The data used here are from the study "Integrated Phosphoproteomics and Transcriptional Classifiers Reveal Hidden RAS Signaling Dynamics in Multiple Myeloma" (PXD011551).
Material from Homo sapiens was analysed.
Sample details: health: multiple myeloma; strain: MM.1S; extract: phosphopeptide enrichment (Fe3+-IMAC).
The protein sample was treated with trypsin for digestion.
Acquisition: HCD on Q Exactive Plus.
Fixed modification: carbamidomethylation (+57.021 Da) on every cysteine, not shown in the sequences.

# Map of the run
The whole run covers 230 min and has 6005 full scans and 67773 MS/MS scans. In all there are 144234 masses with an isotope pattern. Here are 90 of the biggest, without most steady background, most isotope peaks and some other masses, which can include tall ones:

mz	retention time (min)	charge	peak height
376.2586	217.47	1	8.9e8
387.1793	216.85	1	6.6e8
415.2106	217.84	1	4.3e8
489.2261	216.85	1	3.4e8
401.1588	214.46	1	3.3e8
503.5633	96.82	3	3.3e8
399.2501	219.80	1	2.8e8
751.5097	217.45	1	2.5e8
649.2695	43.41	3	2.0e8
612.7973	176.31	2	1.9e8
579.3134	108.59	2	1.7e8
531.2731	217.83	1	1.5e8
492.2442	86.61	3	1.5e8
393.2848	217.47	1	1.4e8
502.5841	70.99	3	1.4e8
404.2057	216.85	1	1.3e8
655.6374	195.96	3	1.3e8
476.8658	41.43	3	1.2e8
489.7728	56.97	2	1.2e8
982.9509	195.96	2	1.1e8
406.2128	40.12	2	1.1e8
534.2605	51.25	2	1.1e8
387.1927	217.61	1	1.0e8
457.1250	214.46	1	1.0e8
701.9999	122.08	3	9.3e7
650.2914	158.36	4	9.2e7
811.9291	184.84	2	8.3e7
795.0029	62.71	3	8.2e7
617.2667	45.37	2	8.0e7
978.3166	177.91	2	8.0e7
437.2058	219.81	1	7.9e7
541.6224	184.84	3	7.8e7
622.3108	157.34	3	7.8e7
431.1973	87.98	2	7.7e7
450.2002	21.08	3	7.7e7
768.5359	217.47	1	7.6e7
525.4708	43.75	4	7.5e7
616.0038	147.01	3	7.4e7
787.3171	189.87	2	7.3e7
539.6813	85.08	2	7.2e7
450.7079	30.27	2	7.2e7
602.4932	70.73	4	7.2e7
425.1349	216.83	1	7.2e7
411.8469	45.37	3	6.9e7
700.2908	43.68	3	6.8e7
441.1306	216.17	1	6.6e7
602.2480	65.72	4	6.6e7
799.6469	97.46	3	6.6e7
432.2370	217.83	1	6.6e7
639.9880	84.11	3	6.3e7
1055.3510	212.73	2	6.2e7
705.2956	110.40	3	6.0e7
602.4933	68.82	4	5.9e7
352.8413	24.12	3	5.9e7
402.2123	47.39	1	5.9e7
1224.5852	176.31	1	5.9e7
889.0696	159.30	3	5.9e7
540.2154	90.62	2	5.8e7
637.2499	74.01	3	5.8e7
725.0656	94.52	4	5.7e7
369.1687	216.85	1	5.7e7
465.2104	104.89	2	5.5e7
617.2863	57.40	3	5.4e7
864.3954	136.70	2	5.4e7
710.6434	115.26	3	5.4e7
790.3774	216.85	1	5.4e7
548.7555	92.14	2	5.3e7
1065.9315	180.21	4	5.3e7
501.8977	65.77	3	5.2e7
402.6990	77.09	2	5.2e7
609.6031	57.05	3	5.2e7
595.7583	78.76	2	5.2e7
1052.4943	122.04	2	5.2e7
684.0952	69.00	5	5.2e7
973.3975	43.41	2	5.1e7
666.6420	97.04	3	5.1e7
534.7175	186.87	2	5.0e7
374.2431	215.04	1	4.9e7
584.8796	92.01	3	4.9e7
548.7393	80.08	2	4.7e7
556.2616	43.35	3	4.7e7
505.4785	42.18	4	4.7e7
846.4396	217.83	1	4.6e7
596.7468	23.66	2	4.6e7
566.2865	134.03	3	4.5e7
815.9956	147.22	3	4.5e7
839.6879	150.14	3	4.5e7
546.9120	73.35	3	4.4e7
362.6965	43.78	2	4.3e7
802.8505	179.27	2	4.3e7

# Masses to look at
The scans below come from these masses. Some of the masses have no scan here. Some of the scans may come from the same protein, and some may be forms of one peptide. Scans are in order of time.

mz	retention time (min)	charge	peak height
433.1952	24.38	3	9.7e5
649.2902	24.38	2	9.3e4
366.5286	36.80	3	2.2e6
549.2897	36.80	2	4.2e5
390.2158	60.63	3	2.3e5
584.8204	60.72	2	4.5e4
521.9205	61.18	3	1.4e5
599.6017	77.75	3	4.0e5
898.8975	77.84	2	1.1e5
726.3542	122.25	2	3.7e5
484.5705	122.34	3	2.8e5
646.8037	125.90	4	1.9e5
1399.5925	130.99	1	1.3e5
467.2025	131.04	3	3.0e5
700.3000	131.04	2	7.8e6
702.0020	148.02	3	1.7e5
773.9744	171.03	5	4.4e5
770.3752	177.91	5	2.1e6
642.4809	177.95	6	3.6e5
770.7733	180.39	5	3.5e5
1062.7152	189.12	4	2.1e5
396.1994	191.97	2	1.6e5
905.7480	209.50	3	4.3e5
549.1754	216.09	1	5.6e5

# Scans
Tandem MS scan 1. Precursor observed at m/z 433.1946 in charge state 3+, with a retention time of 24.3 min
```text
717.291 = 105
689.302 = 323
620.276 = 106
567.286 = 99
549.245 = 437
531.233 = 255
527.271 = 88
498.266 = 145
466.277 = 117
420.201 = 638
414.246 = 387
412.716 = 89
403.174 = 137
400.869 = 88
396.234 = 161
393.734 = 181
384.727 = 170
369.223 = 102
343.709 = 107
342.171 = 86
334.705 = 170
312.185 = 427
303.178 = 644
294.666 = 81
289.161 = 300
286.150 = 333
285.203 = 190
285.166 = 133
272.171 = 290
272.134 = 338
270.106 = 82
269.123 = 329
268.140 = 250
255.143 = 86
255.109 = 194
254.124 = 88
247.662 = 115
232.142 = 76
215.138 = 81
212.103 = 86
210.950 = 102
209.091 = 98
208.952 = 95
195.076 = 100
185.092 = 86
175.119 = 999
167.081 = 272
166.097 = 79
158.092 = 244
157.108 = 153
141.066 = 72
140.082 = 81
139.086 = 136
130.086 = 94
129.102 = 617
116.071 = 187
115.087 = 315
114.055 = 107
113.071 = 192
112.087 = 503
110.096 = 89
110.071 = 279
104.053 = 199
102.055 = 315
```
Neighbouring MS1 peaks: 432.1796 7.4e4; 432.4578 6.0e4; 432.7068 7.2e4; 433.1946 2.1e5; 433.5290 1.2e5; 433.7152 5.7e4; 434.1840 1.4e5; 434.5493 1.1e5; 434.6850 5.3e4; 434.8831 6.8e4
Match: ERKPS[+79.9663]AEMNR
Confidence: 99%
Protein: Hematopoietic SH2 domain-containing protein (HSH2D, Q96JZ2)
Assigned peaks: 175.119 y_1, 420.201 y_3, 112.087 immonium R-NH3, 549.245 y_4, 414.246 b_3, 272.134 y_2-NH3, 286.150 b_2, 269.123 b_2-NH3, 689.302 y_6-H3PO4, 102.055 a_1, 289.161 y_2, 531.233 y_4-H2O, 268.140 b_2-H2O, 158.092 y_1-NH3, 104.053 immonium M, 285.203 int(RK), 396.234 b_3-H2O, 157.108 y_1-H2O, 403.174 y_3-NH3, 620.276 y_5

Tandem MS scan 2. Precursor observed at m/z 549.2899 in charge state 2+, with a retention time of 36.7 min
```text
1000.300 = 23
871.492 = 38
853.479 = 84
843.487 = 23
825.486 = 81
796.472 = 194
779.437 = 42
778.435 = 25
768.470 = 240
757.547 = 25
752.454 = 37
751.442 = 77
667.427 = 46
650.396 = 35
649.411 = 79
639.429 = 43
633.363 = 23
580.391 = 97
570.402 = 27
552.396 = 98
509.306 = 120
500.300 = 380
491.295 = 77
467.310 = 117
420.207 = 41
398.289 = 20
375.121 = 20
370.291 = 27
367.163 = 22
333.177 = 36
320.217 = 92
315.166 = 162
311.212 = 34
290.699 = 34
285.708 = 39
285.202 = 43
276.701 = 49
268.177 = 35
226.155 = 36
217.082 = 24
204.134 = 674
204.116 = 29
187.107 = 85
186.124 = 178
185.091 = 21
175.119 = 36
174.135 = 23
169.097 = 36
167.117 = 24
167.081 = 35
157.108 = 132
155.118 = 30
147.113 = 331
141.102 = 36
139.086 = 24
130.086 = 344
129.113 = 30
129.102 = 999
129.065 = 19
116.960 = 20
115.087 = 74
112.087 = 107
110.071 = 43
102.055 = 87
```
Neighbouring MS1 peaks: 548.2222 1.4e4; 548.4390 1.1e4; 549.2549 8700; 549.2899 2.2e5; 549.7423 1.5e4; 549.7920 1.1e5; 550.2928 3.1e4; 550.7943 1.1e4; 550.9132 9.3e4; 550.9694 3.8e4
Match: RKLS[+79.9663]LSEGK
Confidence: 99%
Protein: Cytokine-like nuclear factor N-PAC (GLYR1, Q49A26)
Assigned peaks: 129.102 y_1-H2O, 204.134 y_2, 500.300 parent-H3PO4(2+), 130.086 y_1-NH3, 147.113 y_1, 796.472 b_7-H3PO4, 186.124 y_2-H2O, 315.166 y_3-H2O, 467.310 b_4-H3PO4, 112.087 immonium R-NH3, 580.391 b_5-H3PO4, 102.055 immonium E, 187.107 y_2-NH3, 853.479 b_8-H3PO4, 667.427 b_6-H3PO4, 285.202 b_2, 420.207 y_4, 333.177 y_3, 268.177 b_2-NH3, 290.699 b_5-H3PO4(2+), 129.113 a_1, 370.291 a_3, 217.082 int(SE), 843.487 y_8-H3PO4, 398.289 b_3

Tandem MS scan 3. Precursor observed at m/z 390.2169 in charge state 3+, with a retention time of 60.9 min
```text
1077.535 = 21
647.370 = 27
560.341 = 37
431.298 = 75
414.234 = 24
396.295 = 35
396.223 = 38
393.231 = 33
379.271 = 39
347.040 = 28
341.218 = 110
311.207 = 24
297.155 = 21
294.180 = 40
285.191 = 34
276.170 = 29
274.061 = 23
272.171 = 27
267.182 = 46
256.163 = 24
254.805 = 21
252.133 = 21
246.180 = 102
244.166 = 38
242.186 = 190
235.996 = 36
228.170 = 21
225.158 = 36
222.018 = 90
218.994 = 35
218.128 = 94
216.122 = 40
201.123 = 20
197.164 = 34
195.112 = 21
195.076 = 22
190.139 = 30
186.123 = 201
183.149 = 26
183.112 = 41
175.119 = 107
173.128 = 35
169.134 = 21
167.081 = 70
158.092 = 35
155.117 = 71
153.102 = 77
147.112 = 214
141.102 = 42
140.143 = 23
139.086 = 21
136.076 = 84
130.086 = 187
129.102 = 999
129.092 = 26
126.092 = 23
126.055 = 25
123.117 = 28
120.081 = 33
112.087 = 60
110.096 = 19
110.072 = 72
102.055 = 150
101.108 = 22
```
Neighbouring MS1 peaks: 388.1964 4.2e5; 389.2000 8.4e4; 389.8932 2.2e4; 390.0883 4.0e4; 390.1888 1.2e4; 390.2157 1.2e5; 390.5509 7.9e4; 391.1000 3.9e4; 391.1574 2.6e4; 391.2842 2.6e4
Match: KLS[+79.9663]LSEGKVK
Confidence: 95%
Protein: Cytokine-like nuclear factor N-PAC (GLYR1, Q49A26)
Assigned peaks: 129.102 y_1-H2O, 147.112 y_1, 242.186 b_2, 130.086 y_1-NH3, 102.055 immonium E, 246.180 y_2, 431.298 y_4, 560.341 y_5, 225.158 b_2-NH3, 285.191 int(GKV), 647.370 y_6, 311.207 b_3-H3PO4, 414.234 int(EGKV), 256.163 b_5-H3PO4(2+), 101.108 a_1, 228.170 y_2-H2O

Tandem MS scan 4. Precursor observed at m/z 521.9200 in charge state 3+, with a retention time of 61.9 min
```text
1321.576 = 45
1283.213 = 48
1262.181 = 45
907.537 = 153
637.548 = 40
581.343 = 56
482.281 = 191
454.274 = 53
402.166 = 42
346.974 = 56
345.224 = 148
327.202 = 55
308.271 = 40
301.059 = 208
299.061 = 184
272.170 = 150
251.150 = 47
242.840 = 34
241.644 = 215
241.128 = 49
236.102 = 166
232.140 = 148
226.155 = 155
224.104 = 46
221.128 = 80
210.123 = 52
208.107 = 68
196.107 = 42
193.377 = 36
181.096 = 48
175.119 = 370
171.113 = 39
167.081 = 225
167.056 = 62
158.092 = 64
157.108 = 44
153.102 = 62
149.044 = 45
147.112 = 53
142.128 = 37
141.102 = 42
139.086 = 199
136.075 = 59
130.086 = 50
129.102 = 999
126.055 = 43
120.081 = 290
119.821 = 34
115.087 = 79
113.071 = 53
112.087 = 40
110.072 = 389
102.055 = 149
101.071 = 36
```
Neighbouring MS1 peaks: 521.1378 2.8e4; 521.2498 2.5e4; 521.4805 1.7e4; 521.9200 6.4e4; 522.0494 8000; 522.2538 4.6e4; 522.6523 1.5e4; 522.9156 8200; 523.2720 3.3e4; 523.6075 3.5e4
Match: S[+79.9663]PS[+79.9663]PKPTKVHIGR
Confidence: 99%
Protein: RNA-binding protein with serine-rich domain 1 (RNPS1, Q15287)
Assigned peaks: 110.072 immonium H, 175.119 y_1, 167.081 b_2-H3PO4, 241.644 y_4(2+), 482.281 y_4, 907.537 y_8, 345.224 y_3, 232.140 y_2, 158.092 y_1-NH3, 581.343 y_5, 327.202 int(KPT), 454.274 y_8(2+), 157.108 y_1-H2O, 112.087 immonium R-NH3

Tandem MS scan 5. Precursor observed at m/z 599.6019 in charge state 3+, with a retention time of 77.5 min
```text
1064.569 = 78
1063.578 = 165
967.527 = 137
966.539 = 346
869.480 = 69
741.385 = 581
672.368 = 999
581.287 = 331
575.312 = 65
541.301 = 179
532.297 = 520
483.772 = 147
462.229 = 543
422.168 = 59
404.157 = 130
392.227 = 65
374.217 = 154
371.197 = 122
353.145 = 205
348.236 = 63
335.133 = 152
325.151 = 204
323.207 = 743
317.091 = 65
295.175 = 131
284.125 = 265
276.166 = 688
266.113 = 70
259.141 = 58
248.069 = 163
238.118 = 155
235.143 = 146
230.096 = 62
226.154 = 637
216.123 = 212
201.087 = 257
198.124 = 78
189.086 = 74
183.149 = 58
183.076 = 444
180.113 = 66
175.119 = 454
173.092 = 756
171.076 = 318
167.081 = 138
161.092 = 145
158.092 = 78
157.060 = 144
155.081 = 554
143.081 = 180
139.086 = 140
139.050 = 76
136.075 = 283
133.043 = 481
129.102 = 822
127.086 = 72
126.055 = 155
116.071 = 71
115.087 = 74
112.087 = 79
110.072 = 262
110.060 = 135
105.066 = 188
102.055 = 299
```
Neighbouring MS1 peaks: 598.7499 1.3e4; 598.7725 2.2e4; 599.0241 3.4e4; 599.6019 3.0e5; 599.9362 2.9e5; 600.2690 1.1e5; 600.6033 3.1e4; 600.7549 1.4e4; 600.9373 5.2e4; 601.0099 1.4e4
Match: EATSSCPPKS[+79.9663]PLGETR
Confidence: 99%
Protein: Hematopoietic SH2 domain-containing protein (HSH2D, Q96JZ2)
Assigned peaks: 672.368 y_6, 173.092 a_2, 323.207 int(PPK), 276.166 y_2, 226.154 int(PK), 741.385 y_7-H3PO4, 462.229 y_4, 532.297 y_10-H3PO4(2+), 133.043 immonium C(cam), 175.119 y_1, 183.076 b_2-H2O, 966.539 y_9-H3PO4, 581.287 y_10(2+), 171.076 int(TS-H2O), 102.055 a_1, 284.125 b_3-H2O, 201.087 b_2, 1063.578 y_10-H3PO4, 248.069 int(SC), 483.772 y_9-H3PO4(2+), 161.092 int(TS-CO), 371.197 y_7-H3PO4(2+), 112.087 immonium R-NH3, 158.092 y_1-NH3, 189.086 int(TS), 869.480 y_8-H3PO4, 575.312 y_5, 259.141 y_2-NH3

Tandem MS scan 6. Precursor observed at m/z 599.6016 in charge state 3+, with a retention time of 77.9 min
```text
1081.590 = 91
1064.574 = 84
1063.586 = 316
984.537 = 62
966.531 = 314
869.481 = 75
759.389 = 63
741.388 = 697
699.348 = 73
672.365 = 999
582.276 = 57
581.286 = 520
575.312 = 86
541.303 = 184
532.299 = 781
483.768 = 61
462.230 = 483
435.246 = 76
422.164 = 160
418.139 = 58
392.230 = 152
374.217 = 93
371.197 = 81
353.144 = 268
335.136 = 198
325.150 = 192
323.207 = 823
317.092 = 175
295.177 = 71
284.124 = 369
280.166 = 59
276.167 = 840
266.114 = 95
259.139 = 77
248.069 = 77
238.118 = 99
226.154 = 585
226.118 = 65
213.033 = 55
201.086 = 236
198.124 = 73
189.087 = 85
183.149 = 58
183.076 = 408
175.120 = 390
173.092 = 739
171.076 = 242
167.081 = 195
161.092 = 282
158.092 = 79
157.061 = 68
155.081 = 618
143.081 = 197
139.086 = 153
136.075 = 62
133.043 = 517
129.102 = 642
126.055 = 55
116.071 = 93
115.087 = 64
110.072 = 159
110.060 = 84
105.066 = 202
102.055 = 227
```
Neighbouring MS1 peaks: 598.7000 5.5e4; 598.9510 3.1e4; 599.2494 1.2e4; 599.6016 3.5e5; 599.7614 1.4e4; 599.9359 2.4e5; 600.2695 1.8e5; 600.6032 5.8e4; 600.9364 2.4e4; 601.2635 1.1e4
The same precursor as scan 5 and at about the same time. Shared peaks include scan 5's b_2, y_1, y_2, y_4, y_5, y_6 and y_10(2+).
Match: EATSSCPPKS[+79.9663]PLGETR
Confidence: 99%
Protein: Hematopoietic SH2 domain-containing protein (HSH2D, Q96JZ2)
Assigned peaks: 672.365 y_6, 276.167 y_2, 323.207 int(PPK), 532.299 y_10-H3PO4(2+), 173.092 a_2, 741.388 y_7-H3PO4, 226.154 int(PK), 581.286 y_10(2+), 133.043 immonium C(cam), 462.230 y_4, 183.076 b_2-H2O, 175.120 y_1, 284.124 b_3-H2O, 1063.586 y_10-H3PO4, 966.531 y_9-H3PO4, 161.092 int(TS-CO), 171.076 int(TS-H2O), 201.086 b_2, 102.055 a_1, 575.312 y_5, 189.087 int(TS), 371.197 y_7-H3PO4(2+), 158.092 y_1-NH3, 248.069 int(SC), 259.139 y_2-NH3, 435.246 y_8-H3PO4(2+), 869.481 y_8-H3PO4, 699.348 y_13-H3PO4(2+), 483.768 y_9-H3PO4(2+)

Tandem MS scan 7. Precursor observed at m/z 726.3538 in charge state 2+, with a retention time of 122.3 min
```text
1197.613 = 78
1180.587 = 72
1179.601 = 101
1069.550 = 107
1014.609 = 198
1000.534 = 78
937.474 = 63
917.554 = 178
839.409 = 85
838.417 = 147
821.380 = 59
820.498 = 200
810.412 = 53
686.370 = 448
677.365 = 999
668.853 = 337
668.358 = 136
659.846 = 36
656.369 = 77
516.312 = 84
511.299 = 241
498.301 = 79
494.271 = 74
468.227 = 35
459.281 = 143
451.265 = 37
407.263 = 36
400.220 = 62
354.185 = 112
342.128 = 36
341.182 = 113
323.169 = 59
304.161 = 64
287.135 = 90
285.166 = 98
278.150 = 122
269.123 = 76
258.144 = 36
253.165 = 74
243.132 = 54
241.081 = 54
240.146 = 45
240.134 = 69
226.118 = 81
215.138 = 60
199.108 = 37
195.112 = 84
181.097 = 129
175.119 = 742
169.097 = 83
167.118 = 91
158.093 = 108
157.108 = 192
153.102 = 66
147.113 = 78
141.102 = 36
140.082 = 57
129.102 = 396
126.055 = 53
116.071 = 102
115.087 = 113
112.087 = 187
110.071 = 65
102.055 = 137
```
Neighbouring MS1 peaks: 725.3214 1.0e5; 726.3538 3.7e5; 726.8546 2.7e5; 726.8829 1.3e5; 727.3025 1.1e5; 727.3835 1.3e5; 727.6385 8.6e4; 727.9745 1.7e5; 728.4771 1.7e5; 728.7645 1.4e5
Match: RQS[+79.9663]NLQEVLER
Confidence: 99%
Protein: Centriole and centriolar satellite protein OFD1 (OFD1, O75665)
Assigned peaks: 677.365 parent-H3PO4(2+), 175.119 y_1, 157.108 y_1-H2O, 112.087 immonium R-NH3, 838.417 b_7-H3PO4, 102.055 immonium E, 354.185 b_3-H3PO4, 158.093 y_1-NH3, 1069.550 y_9-H3PO4, 1179.601 b_10-H3PO4, 285.166 b_2, 287.135 y_2-NH3, 516.312 y_4, 498.301 y_4-H2O, 1197.613 y_10-H3PO4, 1000.534 y_8, 304.161 y_2, 937.474 b_8-H3PO4, 400.220 y_3-NH3, 468.227 b_4-H3PO4

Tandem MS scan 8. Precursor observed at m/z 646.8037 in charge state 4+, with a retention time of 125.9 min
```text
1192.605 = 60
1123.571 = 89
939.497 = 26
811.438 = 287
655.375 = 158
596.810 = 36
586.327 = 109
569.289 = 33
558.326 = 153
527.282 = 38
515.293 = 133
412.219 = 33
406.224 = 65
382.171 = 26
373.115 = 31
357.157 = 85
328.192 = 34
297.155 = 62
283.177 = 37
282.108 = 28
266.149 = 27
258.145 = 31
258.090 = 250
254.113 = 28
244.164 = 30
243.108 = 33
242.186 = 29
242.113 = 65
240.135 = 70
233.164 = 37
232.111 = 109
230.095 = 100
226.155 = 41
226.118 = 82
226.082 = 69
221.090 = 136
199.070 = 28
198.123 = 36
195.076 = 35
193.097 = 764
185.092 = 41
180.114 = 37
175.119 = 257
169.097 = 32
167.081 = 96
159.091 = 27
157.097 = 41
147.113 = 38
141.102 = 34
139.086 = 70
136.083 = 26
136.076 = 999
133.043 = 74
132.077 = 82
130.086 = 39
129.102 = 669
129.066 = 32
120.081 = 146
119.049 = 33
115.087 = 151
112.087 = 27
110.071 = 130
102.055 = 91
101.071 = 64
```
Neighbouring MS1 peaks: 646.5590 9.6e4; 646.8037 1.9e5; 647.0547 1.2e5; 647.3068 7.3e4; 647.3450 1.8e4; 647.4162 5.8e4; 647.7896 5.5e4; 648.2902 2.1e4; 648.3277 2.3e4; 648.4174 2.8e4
Match: GYTDPCVATSLKS[+79.9663]PSQPQAPKDR picked at isotope +1
Confidence: 85%
Protein: Hematopoietic SH2 domain-containing protein (HSH2D, Q96JZ2)
Assigned peaks: 136.076 immonium Y, 193.097 a_2, 811.438 y_7, 175.119 y_1, 258.090 int(PC), 221.090 b_2, 515.293 y_4, 586.327 y_5, 230.095 int(PC-CO), 167.081 int(PS-H2O), 1123.571 y_10, 357.157 int(PCV), 226.118 int(QP), 133.043 immonium C(cam), 406.224 y_7(2+), 101.071 immonium Q, 297.155 int(PQA), 1192.605 y_11-H3PO4, 185.092 int(PS), 226.155 int(PK), 157.097 int(PS-CO), 596.810 y_11-H3PO4(2+), 198.123 int(QP-CO), 141.102 int(AP-CO), 412.219 int(APKD), 169.097 int(AP), 373.115 int(DPC), 242.186 int(LK), 112.087 immonium R-NH3, 939.497 y_8

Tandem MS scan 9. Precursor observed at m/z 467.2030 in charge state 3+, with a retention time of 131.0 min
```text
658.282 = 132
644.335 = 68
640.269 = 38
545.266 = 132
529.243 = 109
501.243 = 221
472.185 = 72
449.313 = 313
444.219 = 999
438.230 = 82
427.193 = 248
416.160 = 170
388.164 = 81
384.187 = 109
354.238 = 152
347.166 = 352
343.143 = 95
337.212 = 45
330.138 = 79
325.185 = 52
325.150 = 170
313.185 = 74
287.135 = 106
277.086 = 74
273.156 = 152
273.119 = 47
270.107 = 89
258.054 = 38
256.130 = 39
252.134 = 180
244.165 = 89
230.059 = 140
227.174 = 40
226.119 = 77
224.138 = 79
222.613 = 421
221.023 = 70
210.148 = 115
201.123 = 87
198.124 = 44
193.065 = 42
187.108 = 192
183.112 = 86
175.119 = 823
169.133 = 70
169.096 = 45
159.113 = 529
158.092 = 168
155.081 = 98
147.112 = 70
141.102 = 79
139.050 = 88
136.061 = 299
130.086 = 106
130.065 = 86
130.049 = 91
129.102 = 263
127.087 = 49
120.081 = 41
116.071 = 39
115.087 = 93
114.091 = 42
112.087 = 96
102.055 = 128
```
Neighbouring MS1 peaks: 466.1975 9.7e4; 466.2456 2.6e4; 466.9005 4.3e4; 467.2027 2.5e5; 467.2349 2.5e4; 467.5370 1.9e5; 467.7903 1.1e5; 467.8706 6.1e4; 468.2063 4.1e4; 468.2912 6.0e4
Match: SVS[+79.9663]CIEVTPGDR
Confidence: 85%
Other candidates: S[+79.9663]VSCIEVTPGDR (15%)
The peaks do not settle the modification site.
Protein: Hematopoietic SH2 domain-containing protein (HSH2D, Q96JZ2)
Assigned peaks (top candidate): 444.219 y_4, 175.119 y_1, 159.113 a_2, 222.613 y_4(2+), 347.166 y_3, 427.193 y_4-NH3, 187.108 b_2, 416.160 b_4-H3PO4, 158.092 y_1-NH3, 658.282 b_6-H3PO4, 545.266 y_5, 102.055 immonium E, 529.243 b_5-H3PO4, 155.081 int(PG), 112.087 immonium R-NH3, 270.107 int(PGD), 201.123 int(VT), 183.112 int(VT-H2O), 330.138 y_3-NH3, 644.335 y_6, 127.087 int(PG-CO), 273.119 y_2-NH3, 169.096 b_2-H2O, 256.130 b_3-H3PO4

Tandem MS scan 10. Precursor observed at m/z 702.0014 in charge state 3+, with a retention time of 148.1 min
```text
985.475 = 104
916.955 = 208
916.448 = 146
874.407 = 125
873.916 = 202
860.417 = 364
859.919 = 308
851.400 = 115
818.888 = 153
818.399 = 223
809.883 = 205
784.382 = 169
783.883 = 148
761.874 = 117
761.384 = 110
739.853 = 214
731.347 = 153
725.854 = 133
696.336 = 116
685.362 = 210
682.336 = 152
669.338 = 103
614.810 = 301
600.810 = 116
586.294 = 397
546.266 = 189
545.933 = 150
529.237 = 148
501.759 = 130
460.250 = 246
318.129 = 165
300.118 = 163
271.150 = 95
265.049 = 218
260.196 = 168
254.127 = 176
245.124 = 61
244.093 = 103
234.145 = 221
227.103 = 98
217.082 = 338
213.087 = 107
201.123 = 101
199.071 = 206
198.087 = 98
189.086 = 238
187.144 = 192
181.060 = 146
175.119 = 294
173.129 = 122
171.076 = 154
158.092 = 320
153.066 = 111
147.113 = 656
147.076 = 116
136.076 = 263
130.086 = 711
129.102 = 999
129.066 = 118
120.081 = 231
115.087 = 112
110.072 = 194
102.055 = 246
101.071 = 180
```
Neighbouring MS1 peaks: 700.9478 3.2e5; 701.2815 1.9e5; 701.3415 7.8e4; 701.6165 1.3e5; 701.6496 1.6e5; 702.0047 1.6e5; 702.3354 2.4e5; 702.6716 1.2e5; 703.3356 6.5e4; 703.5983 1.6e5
Match: NREELGFRPEYSAS[+79.9663]QLK
Confidence: 90%
Other candidates: NREELGFRPEYS[+79.9663]ASQLK (5%)
The peaks do not settle the modification site.
Protein: Poly [ADP-ribose] polymerase 1 (PARP1, P09874)
Assigned peaks (top candidate): 129.102 y_1-H2O, 130.086 y_1-NH3, 147.113 y_1, 614.810 b_10(2+), 136.076 immonium Y, 102.055 immonium E, 120.081 immonium F, 739.853 b_12(2+), 809.883 b_14-H3PO4(2+), 873.916 b_15-H3PO4(2+), 546.266 int(RPEY), 101.071 immonium Q, 254.127 b_2-NH3, 260.196 y_2, 731.347 b_12-NH3(2+), 529.237 b_4, 501.759 b_8(2+), 696.336 b_11(2+), 985.475 b_8-NH3, 669.338 parent-H3PO4(3+), 271.150 b_2

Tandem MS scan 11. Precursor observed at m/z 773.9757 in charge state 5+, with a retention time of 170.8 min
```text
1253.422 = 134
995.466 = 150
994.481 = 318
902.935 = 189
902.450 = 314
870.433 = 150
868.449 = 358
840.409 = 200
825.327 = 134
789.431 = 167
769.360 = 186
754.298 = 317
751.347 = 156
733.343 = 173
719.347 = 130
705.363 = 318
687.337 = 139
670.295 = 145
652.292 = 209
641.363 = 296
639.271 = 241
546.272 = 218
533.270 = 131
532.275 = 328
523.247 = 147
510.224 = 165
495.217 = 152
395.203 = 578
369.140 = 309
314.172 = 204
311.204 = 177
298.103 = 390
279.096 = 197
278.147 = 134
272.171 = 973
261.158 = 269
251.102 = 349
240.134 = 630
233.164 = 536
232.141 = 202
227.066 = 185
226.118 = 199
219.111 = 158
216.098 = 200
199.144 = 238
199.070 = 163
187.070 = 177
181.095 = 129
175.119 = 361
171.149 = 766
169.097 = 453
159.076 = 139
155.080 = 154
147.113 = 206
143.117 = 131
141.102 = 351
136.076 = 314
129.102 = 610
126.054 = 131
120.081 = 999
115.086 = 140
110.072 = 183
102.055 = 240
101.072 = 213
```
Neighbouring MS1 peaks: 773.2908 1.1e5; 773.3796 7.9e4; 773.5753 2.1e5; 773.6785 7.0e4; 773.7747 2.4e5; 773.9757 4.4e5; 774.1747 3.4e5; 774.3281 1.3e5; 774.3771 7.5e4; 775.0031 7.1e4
Match: IFPPETSAS[+79.9663]VAATPPPSTASAPAAVNSSASADKPLSNM[+15.9949]K picked at isotope +2
Confidence: 15%
Other candidates: IFPPETSASVAAT[+79.9663]PPPSTASAPAAVNSSASADKPLSNM[+15.9949]K picked at isotope +2 (15%); IFPPETS[+79.9663]ASVAATPPPSTASAPAAVNSSASADKPLSNM[+15.9949]K picked at isotope +2 (15%); IFPPET[+79.9663]SASVAATPPPSTASAPAAVNSSASADKPLSNM[+15.9949]K picked at isotope +2 (5%)
The peaks do not settle the modification site.
Protein: Poly [ADP-ribose] polymerase 1 (PARP1, P09874), if the peptide is right
Assigned peaks (top candidate): 120.081 immonium F, 129.102 y_1-H2O, 233.164 a_2, 705.363 y_6, 902.450 y_18(2+), 641.363 y_6-CH4SO, 261.158 b_2, 102.055 immonium E, 147.113 y_1, 733.343 y_14(2+), 495.217 y_4, 687.337 y_6-H2O

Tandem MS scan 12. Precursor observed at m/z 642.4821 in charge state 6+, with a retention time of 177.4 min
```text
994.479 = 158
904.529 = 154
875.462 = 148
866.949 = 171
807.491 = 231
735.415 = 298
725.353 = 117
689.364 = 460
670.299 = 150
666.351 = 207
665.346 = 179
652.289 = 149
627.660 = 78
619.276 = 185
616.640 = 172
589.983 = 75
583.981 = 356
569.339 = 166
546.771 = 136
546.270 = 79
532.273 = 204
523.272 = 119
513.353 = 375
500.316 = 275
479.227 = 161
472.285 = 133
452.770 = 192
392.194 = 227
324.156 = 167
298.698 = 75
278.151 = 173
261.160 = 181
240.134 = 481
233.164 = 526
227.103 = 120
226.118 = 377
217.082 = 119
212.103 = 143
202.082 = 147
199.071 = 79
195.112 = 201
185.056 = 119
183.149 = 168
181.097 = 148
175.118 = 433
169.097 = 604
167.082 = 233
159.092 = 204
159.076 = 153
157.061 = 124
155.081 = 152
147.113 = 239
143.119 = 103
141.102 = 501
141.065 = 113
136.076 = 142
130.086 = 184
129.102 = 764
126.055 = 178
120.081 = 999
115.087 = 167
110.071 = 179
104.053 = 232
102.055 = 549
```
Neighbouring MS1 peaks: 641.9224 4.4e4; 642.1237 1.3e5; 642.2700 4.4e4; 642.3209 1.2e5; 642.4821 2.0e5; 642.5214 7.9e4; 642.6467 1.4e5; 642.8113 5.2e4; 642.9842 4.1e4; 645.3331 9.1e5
Match: IFPPETSAS[+79.9663]VAATPPPSTASAPAAVNSSASADKPLSNMK picked at isotope +2
Confidence: 15%
Other candidates: IFPPETSASVAAT[+79.9663]PPPSTASAPAAVNSSASADKPLSNMK picked at isotope +2 (15%); IFPPETS[+79.9663]ASVAATPPPSTASAPAAVNSSASADKPLSNMK picked at isotope +2 (15%); IFPPET[+79.9663]SASVAATPPPSTASAPAAVNSSASADKPLSNMK picked at isotope +2 (5%)
The peaks do not settle the modification site.
Protein: Poly [ADP-ribose] polymerase 1 (PARP1, P09874), if the peptide is right
Assigned peaks (top candidate): 120.081 immonium F, 129.102 y_1-H2O, 102.055 immonium E, 233.164 a_2, 240.134 int(APA), 689.364 y_6, 147.113 y_1, 104.053 immonium M, 392.194 y_3, 130.086 y_1-NH3, 261.160 b_2, 278.151 y_2, 324.156 int(PPE), 479.227 y_4, 725.353 y_14(2+)

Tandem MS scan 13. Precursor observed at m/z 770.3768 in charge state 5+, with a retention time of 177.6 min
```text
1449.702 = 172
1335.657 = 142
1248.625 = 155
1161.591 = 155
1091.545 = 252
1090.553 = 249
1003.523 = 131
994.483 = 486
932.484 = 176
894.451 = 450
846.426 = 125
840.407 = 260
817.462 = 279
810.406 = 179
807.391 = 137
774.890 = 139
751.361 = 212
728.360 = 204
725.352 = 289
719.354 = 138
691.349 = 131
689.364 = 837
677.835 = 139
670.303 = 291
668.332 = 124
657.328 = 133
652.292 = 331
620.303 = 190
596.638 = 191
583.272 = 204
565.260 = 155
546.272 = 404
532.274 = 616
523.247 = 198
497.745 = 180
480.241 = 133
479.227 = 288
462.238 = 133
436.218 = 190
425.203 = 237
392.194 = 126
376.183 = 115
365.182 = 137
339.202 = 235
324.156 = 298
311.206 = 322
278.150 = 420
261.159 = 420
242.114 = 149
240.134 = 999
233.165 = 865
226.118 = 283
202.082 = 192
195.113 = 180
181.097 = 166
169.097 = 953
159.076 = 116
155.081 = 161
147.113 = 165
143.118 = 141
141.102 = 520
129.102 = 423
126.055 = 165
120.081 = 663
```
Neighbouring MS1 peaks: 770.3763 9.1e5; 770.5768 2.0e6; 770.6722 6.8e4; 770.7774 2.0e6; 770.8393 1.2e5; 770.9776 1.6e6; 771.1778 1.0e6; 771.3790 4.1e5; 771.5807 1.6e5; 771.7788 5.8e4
Match: IFPPETSAS[+79.9663]VAATPPPSTASAPAAVNSSASADKPLSNMK
Confidence: 25%
Other candidates: IFPPETSASVAAT[+79.9663]PPPSTASAPAAVNSSASADKPLSNMK (20%); IFPPETS[+79.9663]ASVAATPPPSTASAPAAVNSSASADKPLSNMK (20%); IFPPET[+79.9663]SASVAATPPPSTASAPAAVNSSASADKPLSNMK (10%)
The peaks do not settle the modification site.
Protein: Poly [ADP-ribose] polymerase 1 (PARP1, P09874), if the peptide is right
Assigned peaks (top candidate): 240.134 int(APA), 233.165 a_2, 689.364 y_6, 120.081 immonium F, 894.451 y_18(2+), 129.102 y_1-H2O, 261.159 b_2, 278.150 y_2, 324.156 int(PPE), 725.352 y_14(2+), 479.227 y_4, 817.462 y_7, 1090.553 y_10, 425.203 int(PPET), 339.202 int(PAAV), 583.272 int(PPETSA), 596.638 y_18(3+), 810.406 y_16(2+), 932.484 y_8, 1449.702 y_14, 147.113 y_1, 1161.591 y_11, 1248.625 y_12, 1335.657 y_13, 774.890 y_15(2+), 1003.523 y_9, 392.194 y_3, 668.332 y_13(2+)

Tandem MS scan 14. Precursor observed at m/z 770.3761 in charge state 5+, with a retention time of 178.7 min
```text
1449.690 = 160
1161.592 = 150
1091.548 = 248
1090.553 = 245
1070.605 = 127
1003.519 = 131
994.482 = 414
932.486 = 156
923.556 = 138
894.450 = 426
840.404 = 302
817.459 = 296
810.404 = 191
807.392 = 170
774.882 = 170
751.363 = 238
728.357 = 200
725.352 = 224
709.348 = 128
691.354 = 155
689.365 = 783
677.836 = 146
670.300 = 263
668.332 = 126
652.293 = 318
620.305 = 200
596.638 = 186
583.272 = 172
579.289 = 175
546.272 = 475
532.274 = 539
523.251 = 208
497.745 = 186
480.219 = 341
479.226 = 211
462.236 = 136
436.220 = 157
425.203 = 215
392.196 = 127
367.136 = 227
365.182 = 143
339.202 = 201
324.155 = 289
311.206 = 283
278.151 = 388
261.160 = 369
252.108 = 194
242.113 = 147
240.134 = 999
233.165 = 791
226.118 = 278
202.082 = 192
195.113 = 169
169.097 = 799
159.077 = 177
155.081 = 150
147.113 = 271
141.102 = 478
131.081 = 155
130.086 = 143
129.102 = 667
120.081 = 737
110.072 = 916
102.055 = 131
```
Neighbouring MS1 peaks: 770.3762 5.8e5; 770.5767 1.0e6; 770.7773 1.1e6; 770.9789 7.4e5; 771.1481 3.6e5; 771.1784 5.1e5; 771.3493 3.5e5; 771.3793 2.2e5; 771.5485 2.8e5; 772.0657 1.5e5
Match: IFPPETSAS[+79.9663]VAATPPPSTASAPAAVNSSASADKPLSNMK
Confidence: 25%
Other candidates: IFPPETSASVAAT[+79.9663]PPPSTASAPAAVNSSASADKPLSNMK (20%); IFPPETS[+79.9663]ASVAATPPPSTASAPAAVNSSASADKPLSNMK (20%); IFPPET[+79.9663]SASVAATPPPSTASAPAAVNSSASADKPLSNMK (10%)
The peaks do not settle the modification site.
Protein: Poly [ADP-ribose] polymerase 1 (PARP1, P09874), if the peptide is right
Assigned peaks (top candidate): 240.134 int(APA), 233.165 a_2, 689.365 y_6, 120.081 immonium F, 129.102 y_1-H2O, 894.450 y_18(2+), 278.151 y_2, 261.160 b_2, 817.459 y_7, 324.155 int(PPE), 147.113 y_1, 1091.548 y_10+i, 1090.553 y_10, 725.352 y_14(2+), 425.203 int(PPET), 479.226 y_4, 339.202 int(PAAV), 810.404 y_16(2+), 596.638 y_18(3+), 583.272 int(PPETSA), 774.882 y_15(2+), 932.486 y_8, 1161.592 y_11, 130.086 y_1-NH3, 1003.519 y_9, 102.055 immonium E, 392.196 y_3, 668.332 y_13(2+)

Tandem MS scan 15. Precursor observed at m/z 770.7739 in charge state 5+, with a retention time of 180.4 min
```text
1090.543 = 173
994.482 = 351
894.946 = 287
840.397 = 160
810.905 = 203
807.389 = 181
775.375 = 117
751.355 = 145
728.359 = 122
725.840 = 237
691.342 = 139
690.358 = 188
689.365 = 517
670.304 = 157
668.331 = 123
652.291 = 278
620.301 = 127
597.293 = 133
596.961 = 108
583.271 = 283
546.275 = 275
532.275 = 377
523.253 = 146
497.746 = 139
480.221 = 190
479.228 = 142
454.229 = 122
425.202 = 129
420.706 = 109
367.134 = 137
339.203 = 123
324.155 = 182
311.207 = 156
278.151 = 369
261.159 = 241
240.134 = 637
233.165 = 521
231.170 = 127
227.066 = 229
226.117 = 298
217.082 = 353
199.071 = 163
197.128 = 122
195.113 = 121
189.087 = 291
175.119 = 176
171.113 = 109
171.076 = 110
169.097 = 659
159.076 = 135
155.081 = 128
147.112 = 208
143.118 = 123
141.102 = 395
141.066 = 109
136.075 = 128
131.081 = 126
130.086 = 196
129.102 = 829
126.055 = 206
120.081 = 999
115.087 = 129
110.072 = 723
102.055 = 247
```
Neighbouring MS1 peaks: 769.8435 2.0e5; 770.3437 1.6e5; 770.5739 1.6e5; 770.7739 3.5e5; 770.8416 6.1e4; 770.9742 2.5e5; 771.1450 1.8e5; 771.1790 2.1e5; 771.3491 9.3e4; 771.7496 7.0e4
Match: IFPPET[+79.9663]SASVAATPPPSTASAPAAVN[+0.9840]SSASADKPLSNMK picked at isotope +1
Confidence: 90%
Protein: Poly [ADP-ribose] polymerase 1 (PARP1, P09874)
Assigned peaks: 120.081 immonium F, 129.102 y_1-H2O, 240.134 int(APA), 233.165 a_2, 689.365 y_6, 278.151 y_2, 894.946 y_18(2+), 102.055 immonium E, 261.159 b_2, 725.840 y_14(2+), 147.112 y_1, 810.905 y_16(2+), 130.086 y_1-NH3, 324.155 int(PPE), 1090.543 y_10, 479.228 y_4, 597.293 y_18(3+)+i, 339.203 int(PAAV), 668.331 y_13(2+), 454.229 int(PPSTA), 775.375 y_15(2+), 596.961 y_18(3+)

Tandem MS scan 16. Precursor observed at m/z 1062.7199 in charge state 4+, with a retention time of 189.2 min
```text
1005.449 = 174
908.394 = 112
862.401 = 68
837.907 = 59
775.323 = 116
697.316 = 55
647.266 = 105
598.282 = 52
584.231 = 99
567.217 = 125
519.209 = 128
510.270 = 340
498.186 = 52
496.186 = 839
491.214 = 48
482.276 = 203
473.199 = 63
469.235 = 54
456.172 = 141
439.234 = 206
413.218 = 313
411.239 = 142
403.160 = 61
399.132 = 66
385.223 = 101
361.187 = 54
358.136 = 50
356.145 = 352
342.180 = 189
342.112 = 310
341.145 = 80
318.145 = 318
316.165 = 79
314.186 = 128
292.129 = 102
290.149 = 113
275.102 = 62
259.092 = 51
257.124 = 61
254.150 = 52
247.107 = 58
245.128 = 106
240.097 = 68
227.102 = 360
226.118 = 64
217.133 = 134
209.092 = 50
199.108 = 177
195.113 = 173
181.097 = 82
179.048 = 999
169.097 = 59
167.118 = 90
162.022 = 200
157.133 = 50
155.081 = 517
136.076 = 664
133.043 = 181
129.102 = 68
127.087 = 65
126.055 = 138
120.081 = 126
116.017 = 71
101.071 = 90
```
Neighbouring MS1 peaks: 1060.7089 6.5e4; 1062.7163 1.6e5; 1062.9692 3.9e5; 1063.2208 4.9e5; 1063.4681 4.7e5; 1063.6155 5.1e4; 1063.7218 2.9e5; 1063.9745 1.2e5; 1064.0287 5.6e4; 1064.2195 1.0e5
Match: ALS[+79.9663]SQESKPEHQGLAEPENDQLPEEYQQPPPFAPGYC
Confidence: 55%
Other candidates: ALSS[+79.9663]QESKPEHQGLAEPENDQLPEEYQQPPPFAPGYC (25%); ALSSQES[+79.9663]KPEHQGLAEPENDQLPEEYQQPPPFAPGYC (5%)
The peaks do not settle the modification site.
Protein: Hematopoietic SH2 domain-containing protein (HSH2D, Q96JZ2)
Assigned peaks (top candidate): 179.048 y_1, 496.186 y_4, 136.076 immonium Y, 356.145 int(EPE), 510.270 int(PPPFA), 318.145 int(PGY), 413.218 int(PPFA), 342.112 y_2, 439.234 int(PPPF), 342.180 int(PPF), 133.043 immonium C(cam), 1005.449 y_9, 456.172 int(PEND), 519.209 int(PEEY), 120.081 immonium F, 567.217 b_5, 775.323 int(PEEYQQ), 908.394 y_8, 647.266 int(PEEYQ), 584.231 int(PENDQ), 101.071 immonium Q, 167.118 b_2-H2O, 341.145 int(PEN), 316.165 int(PFA), 399.132 y_3, 226.118 int(APG), 837.907 b_16-H3PO4(2+), 697.316 int(PENDQL), 469.235 b_5-H3PO4, 598.282 b_6-H3PO4, 254.150 b_3-H3PO4, 157.133 a_2, 358.136 int(NDQ)

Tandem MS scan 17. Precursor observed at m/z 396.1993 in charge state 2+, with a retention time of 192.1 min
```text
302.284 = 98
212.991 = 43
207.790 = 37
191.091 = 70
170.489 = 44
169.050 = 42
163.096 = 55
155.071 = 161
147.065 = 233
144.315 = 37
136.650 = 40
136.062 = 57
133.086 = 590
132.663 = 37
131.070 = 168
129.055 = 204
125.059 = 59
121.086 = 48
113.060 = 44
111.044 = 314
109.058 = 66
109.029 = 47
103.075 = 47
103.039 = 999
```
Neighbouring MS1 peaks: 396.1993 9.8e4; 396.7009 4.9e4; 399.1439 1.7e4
Match: not identified

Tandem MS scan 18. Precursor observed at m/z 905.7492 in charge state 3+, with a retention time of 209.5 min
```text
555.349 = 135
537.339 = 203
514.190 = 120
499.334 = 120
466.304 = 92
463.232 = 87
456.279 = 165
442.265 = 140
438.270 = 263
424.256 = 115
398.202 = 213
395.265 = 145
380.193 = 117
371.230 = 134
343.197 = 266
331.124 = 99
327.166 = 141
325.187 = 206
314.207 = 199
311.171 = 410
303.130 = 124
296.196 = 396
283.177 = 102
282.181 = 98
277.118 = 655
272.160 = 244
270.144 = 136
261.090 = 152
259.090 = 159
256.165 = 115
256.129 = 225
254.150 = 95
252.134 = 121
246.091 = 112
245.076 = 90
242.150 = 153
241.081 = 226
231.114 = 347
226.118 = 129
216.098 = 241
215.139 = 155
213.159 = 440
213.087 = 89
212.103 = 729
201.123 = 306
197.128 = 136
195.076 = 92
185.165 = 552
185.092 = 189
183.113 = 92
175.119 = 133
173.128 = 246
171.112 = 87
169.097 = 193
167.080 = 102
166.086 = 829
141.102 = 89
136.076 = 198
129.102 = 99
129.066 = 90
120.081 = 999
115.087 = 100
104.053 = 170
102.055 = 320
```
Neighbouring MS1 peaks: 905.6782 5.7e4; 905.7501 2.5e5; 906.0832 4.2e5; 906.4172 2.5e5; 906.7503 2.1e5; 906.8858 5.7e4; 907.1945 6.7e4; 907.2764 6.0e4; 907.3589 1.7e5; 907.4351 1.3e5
Match: IVTVAAISQDSNPATPNVS[+79.9663]TNMEEF
Confidence: 20%
Other candidates: IVTVAAISQDSNPAT[+79.9663]PNVSTNMEEF (20%); IVTVAAISQDSNPATPNVST[+79.9663]NMEEF (10%); IVTVAAISQDS[+79.9663]NPATPNVSTNMEEF (5%)
The peaks do not settle the modification site.
Protein: Transcription factor Sp4 (SP4, Q02446), if the peptide is right
Assigned peaks (top candidate): 120.081 immonium F, 166.086 y_1, 277.118 y_2-H2O, 185.165 a_2, 213.159 b_2, 311.171 int(PNV), 296.196 b_3-H2O, 102.055 immonium E, 343.197 int(TVAA), 272.160 int(TVA), 537.339 b_6-H2O, 314.207 b_3, 104.053 immonium M, 242.150 int(VAA), 395.265 b_4-H2O, 270.144 int(PAT), 555.349 b_6, 371.230 int(VTVA), 252.134 int(PAT-H2O), 256.165 int(AAI), 331.124 int(SQD), 254.150 int(TVA-H2O), 466.304 b_5-H2O

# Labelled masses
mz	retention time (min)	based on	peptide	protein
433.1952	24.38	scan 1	ERKPS[+79.9663]AEMNR	HSH2D
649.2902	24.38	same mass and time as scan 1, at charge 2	ERKPS[+79.9663]AEMNR	HSH2D
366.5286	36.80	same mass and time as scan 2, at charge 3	RKLS[+79.9663]LSEGK	GLYR1
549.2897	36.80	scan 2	RKLS[+79.9663]LSEGK	GLYR1
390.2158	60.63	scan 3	KLS[+79.9663]LSEGKVK	GLYR1
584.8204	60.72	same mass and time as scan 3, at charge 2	KLS[+79.9663]LSEGKVK	GLYR1
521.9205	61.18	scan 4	S[+79.9663]PS[+79.9663]PKPTKVHIGR	RNPS1
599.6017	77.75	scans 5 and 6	EATSSCPPKS[+79.9663]PLGETR	HSH2D
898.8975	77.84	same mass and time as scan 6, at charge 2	EATSSCPPKS[+79.9663]PLGETR	HSH2D
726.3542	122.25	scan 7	RQS[+79.9663]NLQEVLER	OFD1
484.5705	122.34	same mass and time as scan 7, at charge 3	RQS[+79.9663]NLQEVLER	OFD1
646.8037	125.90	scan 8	GYTDPCVATSLKS[+79.9663]PSQPQAPKDR picked at isotope +1	HSH2D
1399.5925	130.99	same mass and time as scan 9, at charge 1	SVS[+79.9663]CIEVTPGDR (site uncertain)	HSH2D
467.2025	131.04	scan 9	SVS[+79.9663]CIEVTPGDR (site uncertain)	HSH2D
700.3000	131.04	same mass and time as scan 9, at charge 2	SVS[+79.9663]CIEVTPGDR (site uncertain)	HSH2D
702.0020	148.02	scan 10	NREELGFRPEYSAS[+79.9663]QLK (site uncertain)	PARP1
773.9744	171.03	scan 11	IFPPETSAS[+79.9663]VAATPPPSTASAPAAVNSSASADKPLSNM[+15.9949]K picked at isotope +2 (only a guess)	PARP1, if the peptide is right
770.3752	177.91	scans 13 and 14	IFPPETSAS[+79.9663]VAATPPPSTASAPAAVNSSASADKPLSNMK (only a guess)	PARP1, if the peptide is right
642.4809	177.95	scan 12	IFPPETSAS[+79.9663]VAATPPPSTASAPAAVNSSASADKPLSNMK picked at isotope +2 (only a guess)	PARP1, if the peptide is right
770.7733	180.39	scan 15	IFPPET[+79.9663]SASVAATPPPSTASAPAAVN[+0.9840]SSASADKPLSNMK picked at isotope +1	PARP1
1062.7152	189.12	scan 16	ALS[+79.9663]SQESKPEHQGLAEPENDQLPEEYQQPPPFAPGYC (site uncertain)	HSH2D
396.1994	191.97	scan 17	not assigned	-
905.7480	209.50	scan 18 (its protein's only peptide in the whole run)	IVTVAAISQDSNPATPNVS[+79.9663]TNMEEF (only a guess)	SP4, if the peptide is right (rests on one peptide)
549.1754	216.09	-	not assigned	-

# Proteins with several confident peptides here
- Scans 1, 5, 6, 8, 9 and 16: 5 peptides of Hematopoietic SH2 domain-containing protein (HSH2D, Q96JZ2). These scans cover residues 171-180, 185-200, 264-286, 296-307 and 316-352 of its 352 residues.
- Scans 2 and 3: 2 peptides of Cytokine-like nuclear factor N-PAC (GLYR1, Q49A26). These scans cover residues 127-137 of its 553 residues.
- Scans 10 and 15: 2 peptides of Poly [ADP-ribose] polymerase 1 (PARP1, P09874). These scans cover residues 166-182 and 356-394 of its 1014 residues. Scans 11, 12, 13 and 14 may belong here too.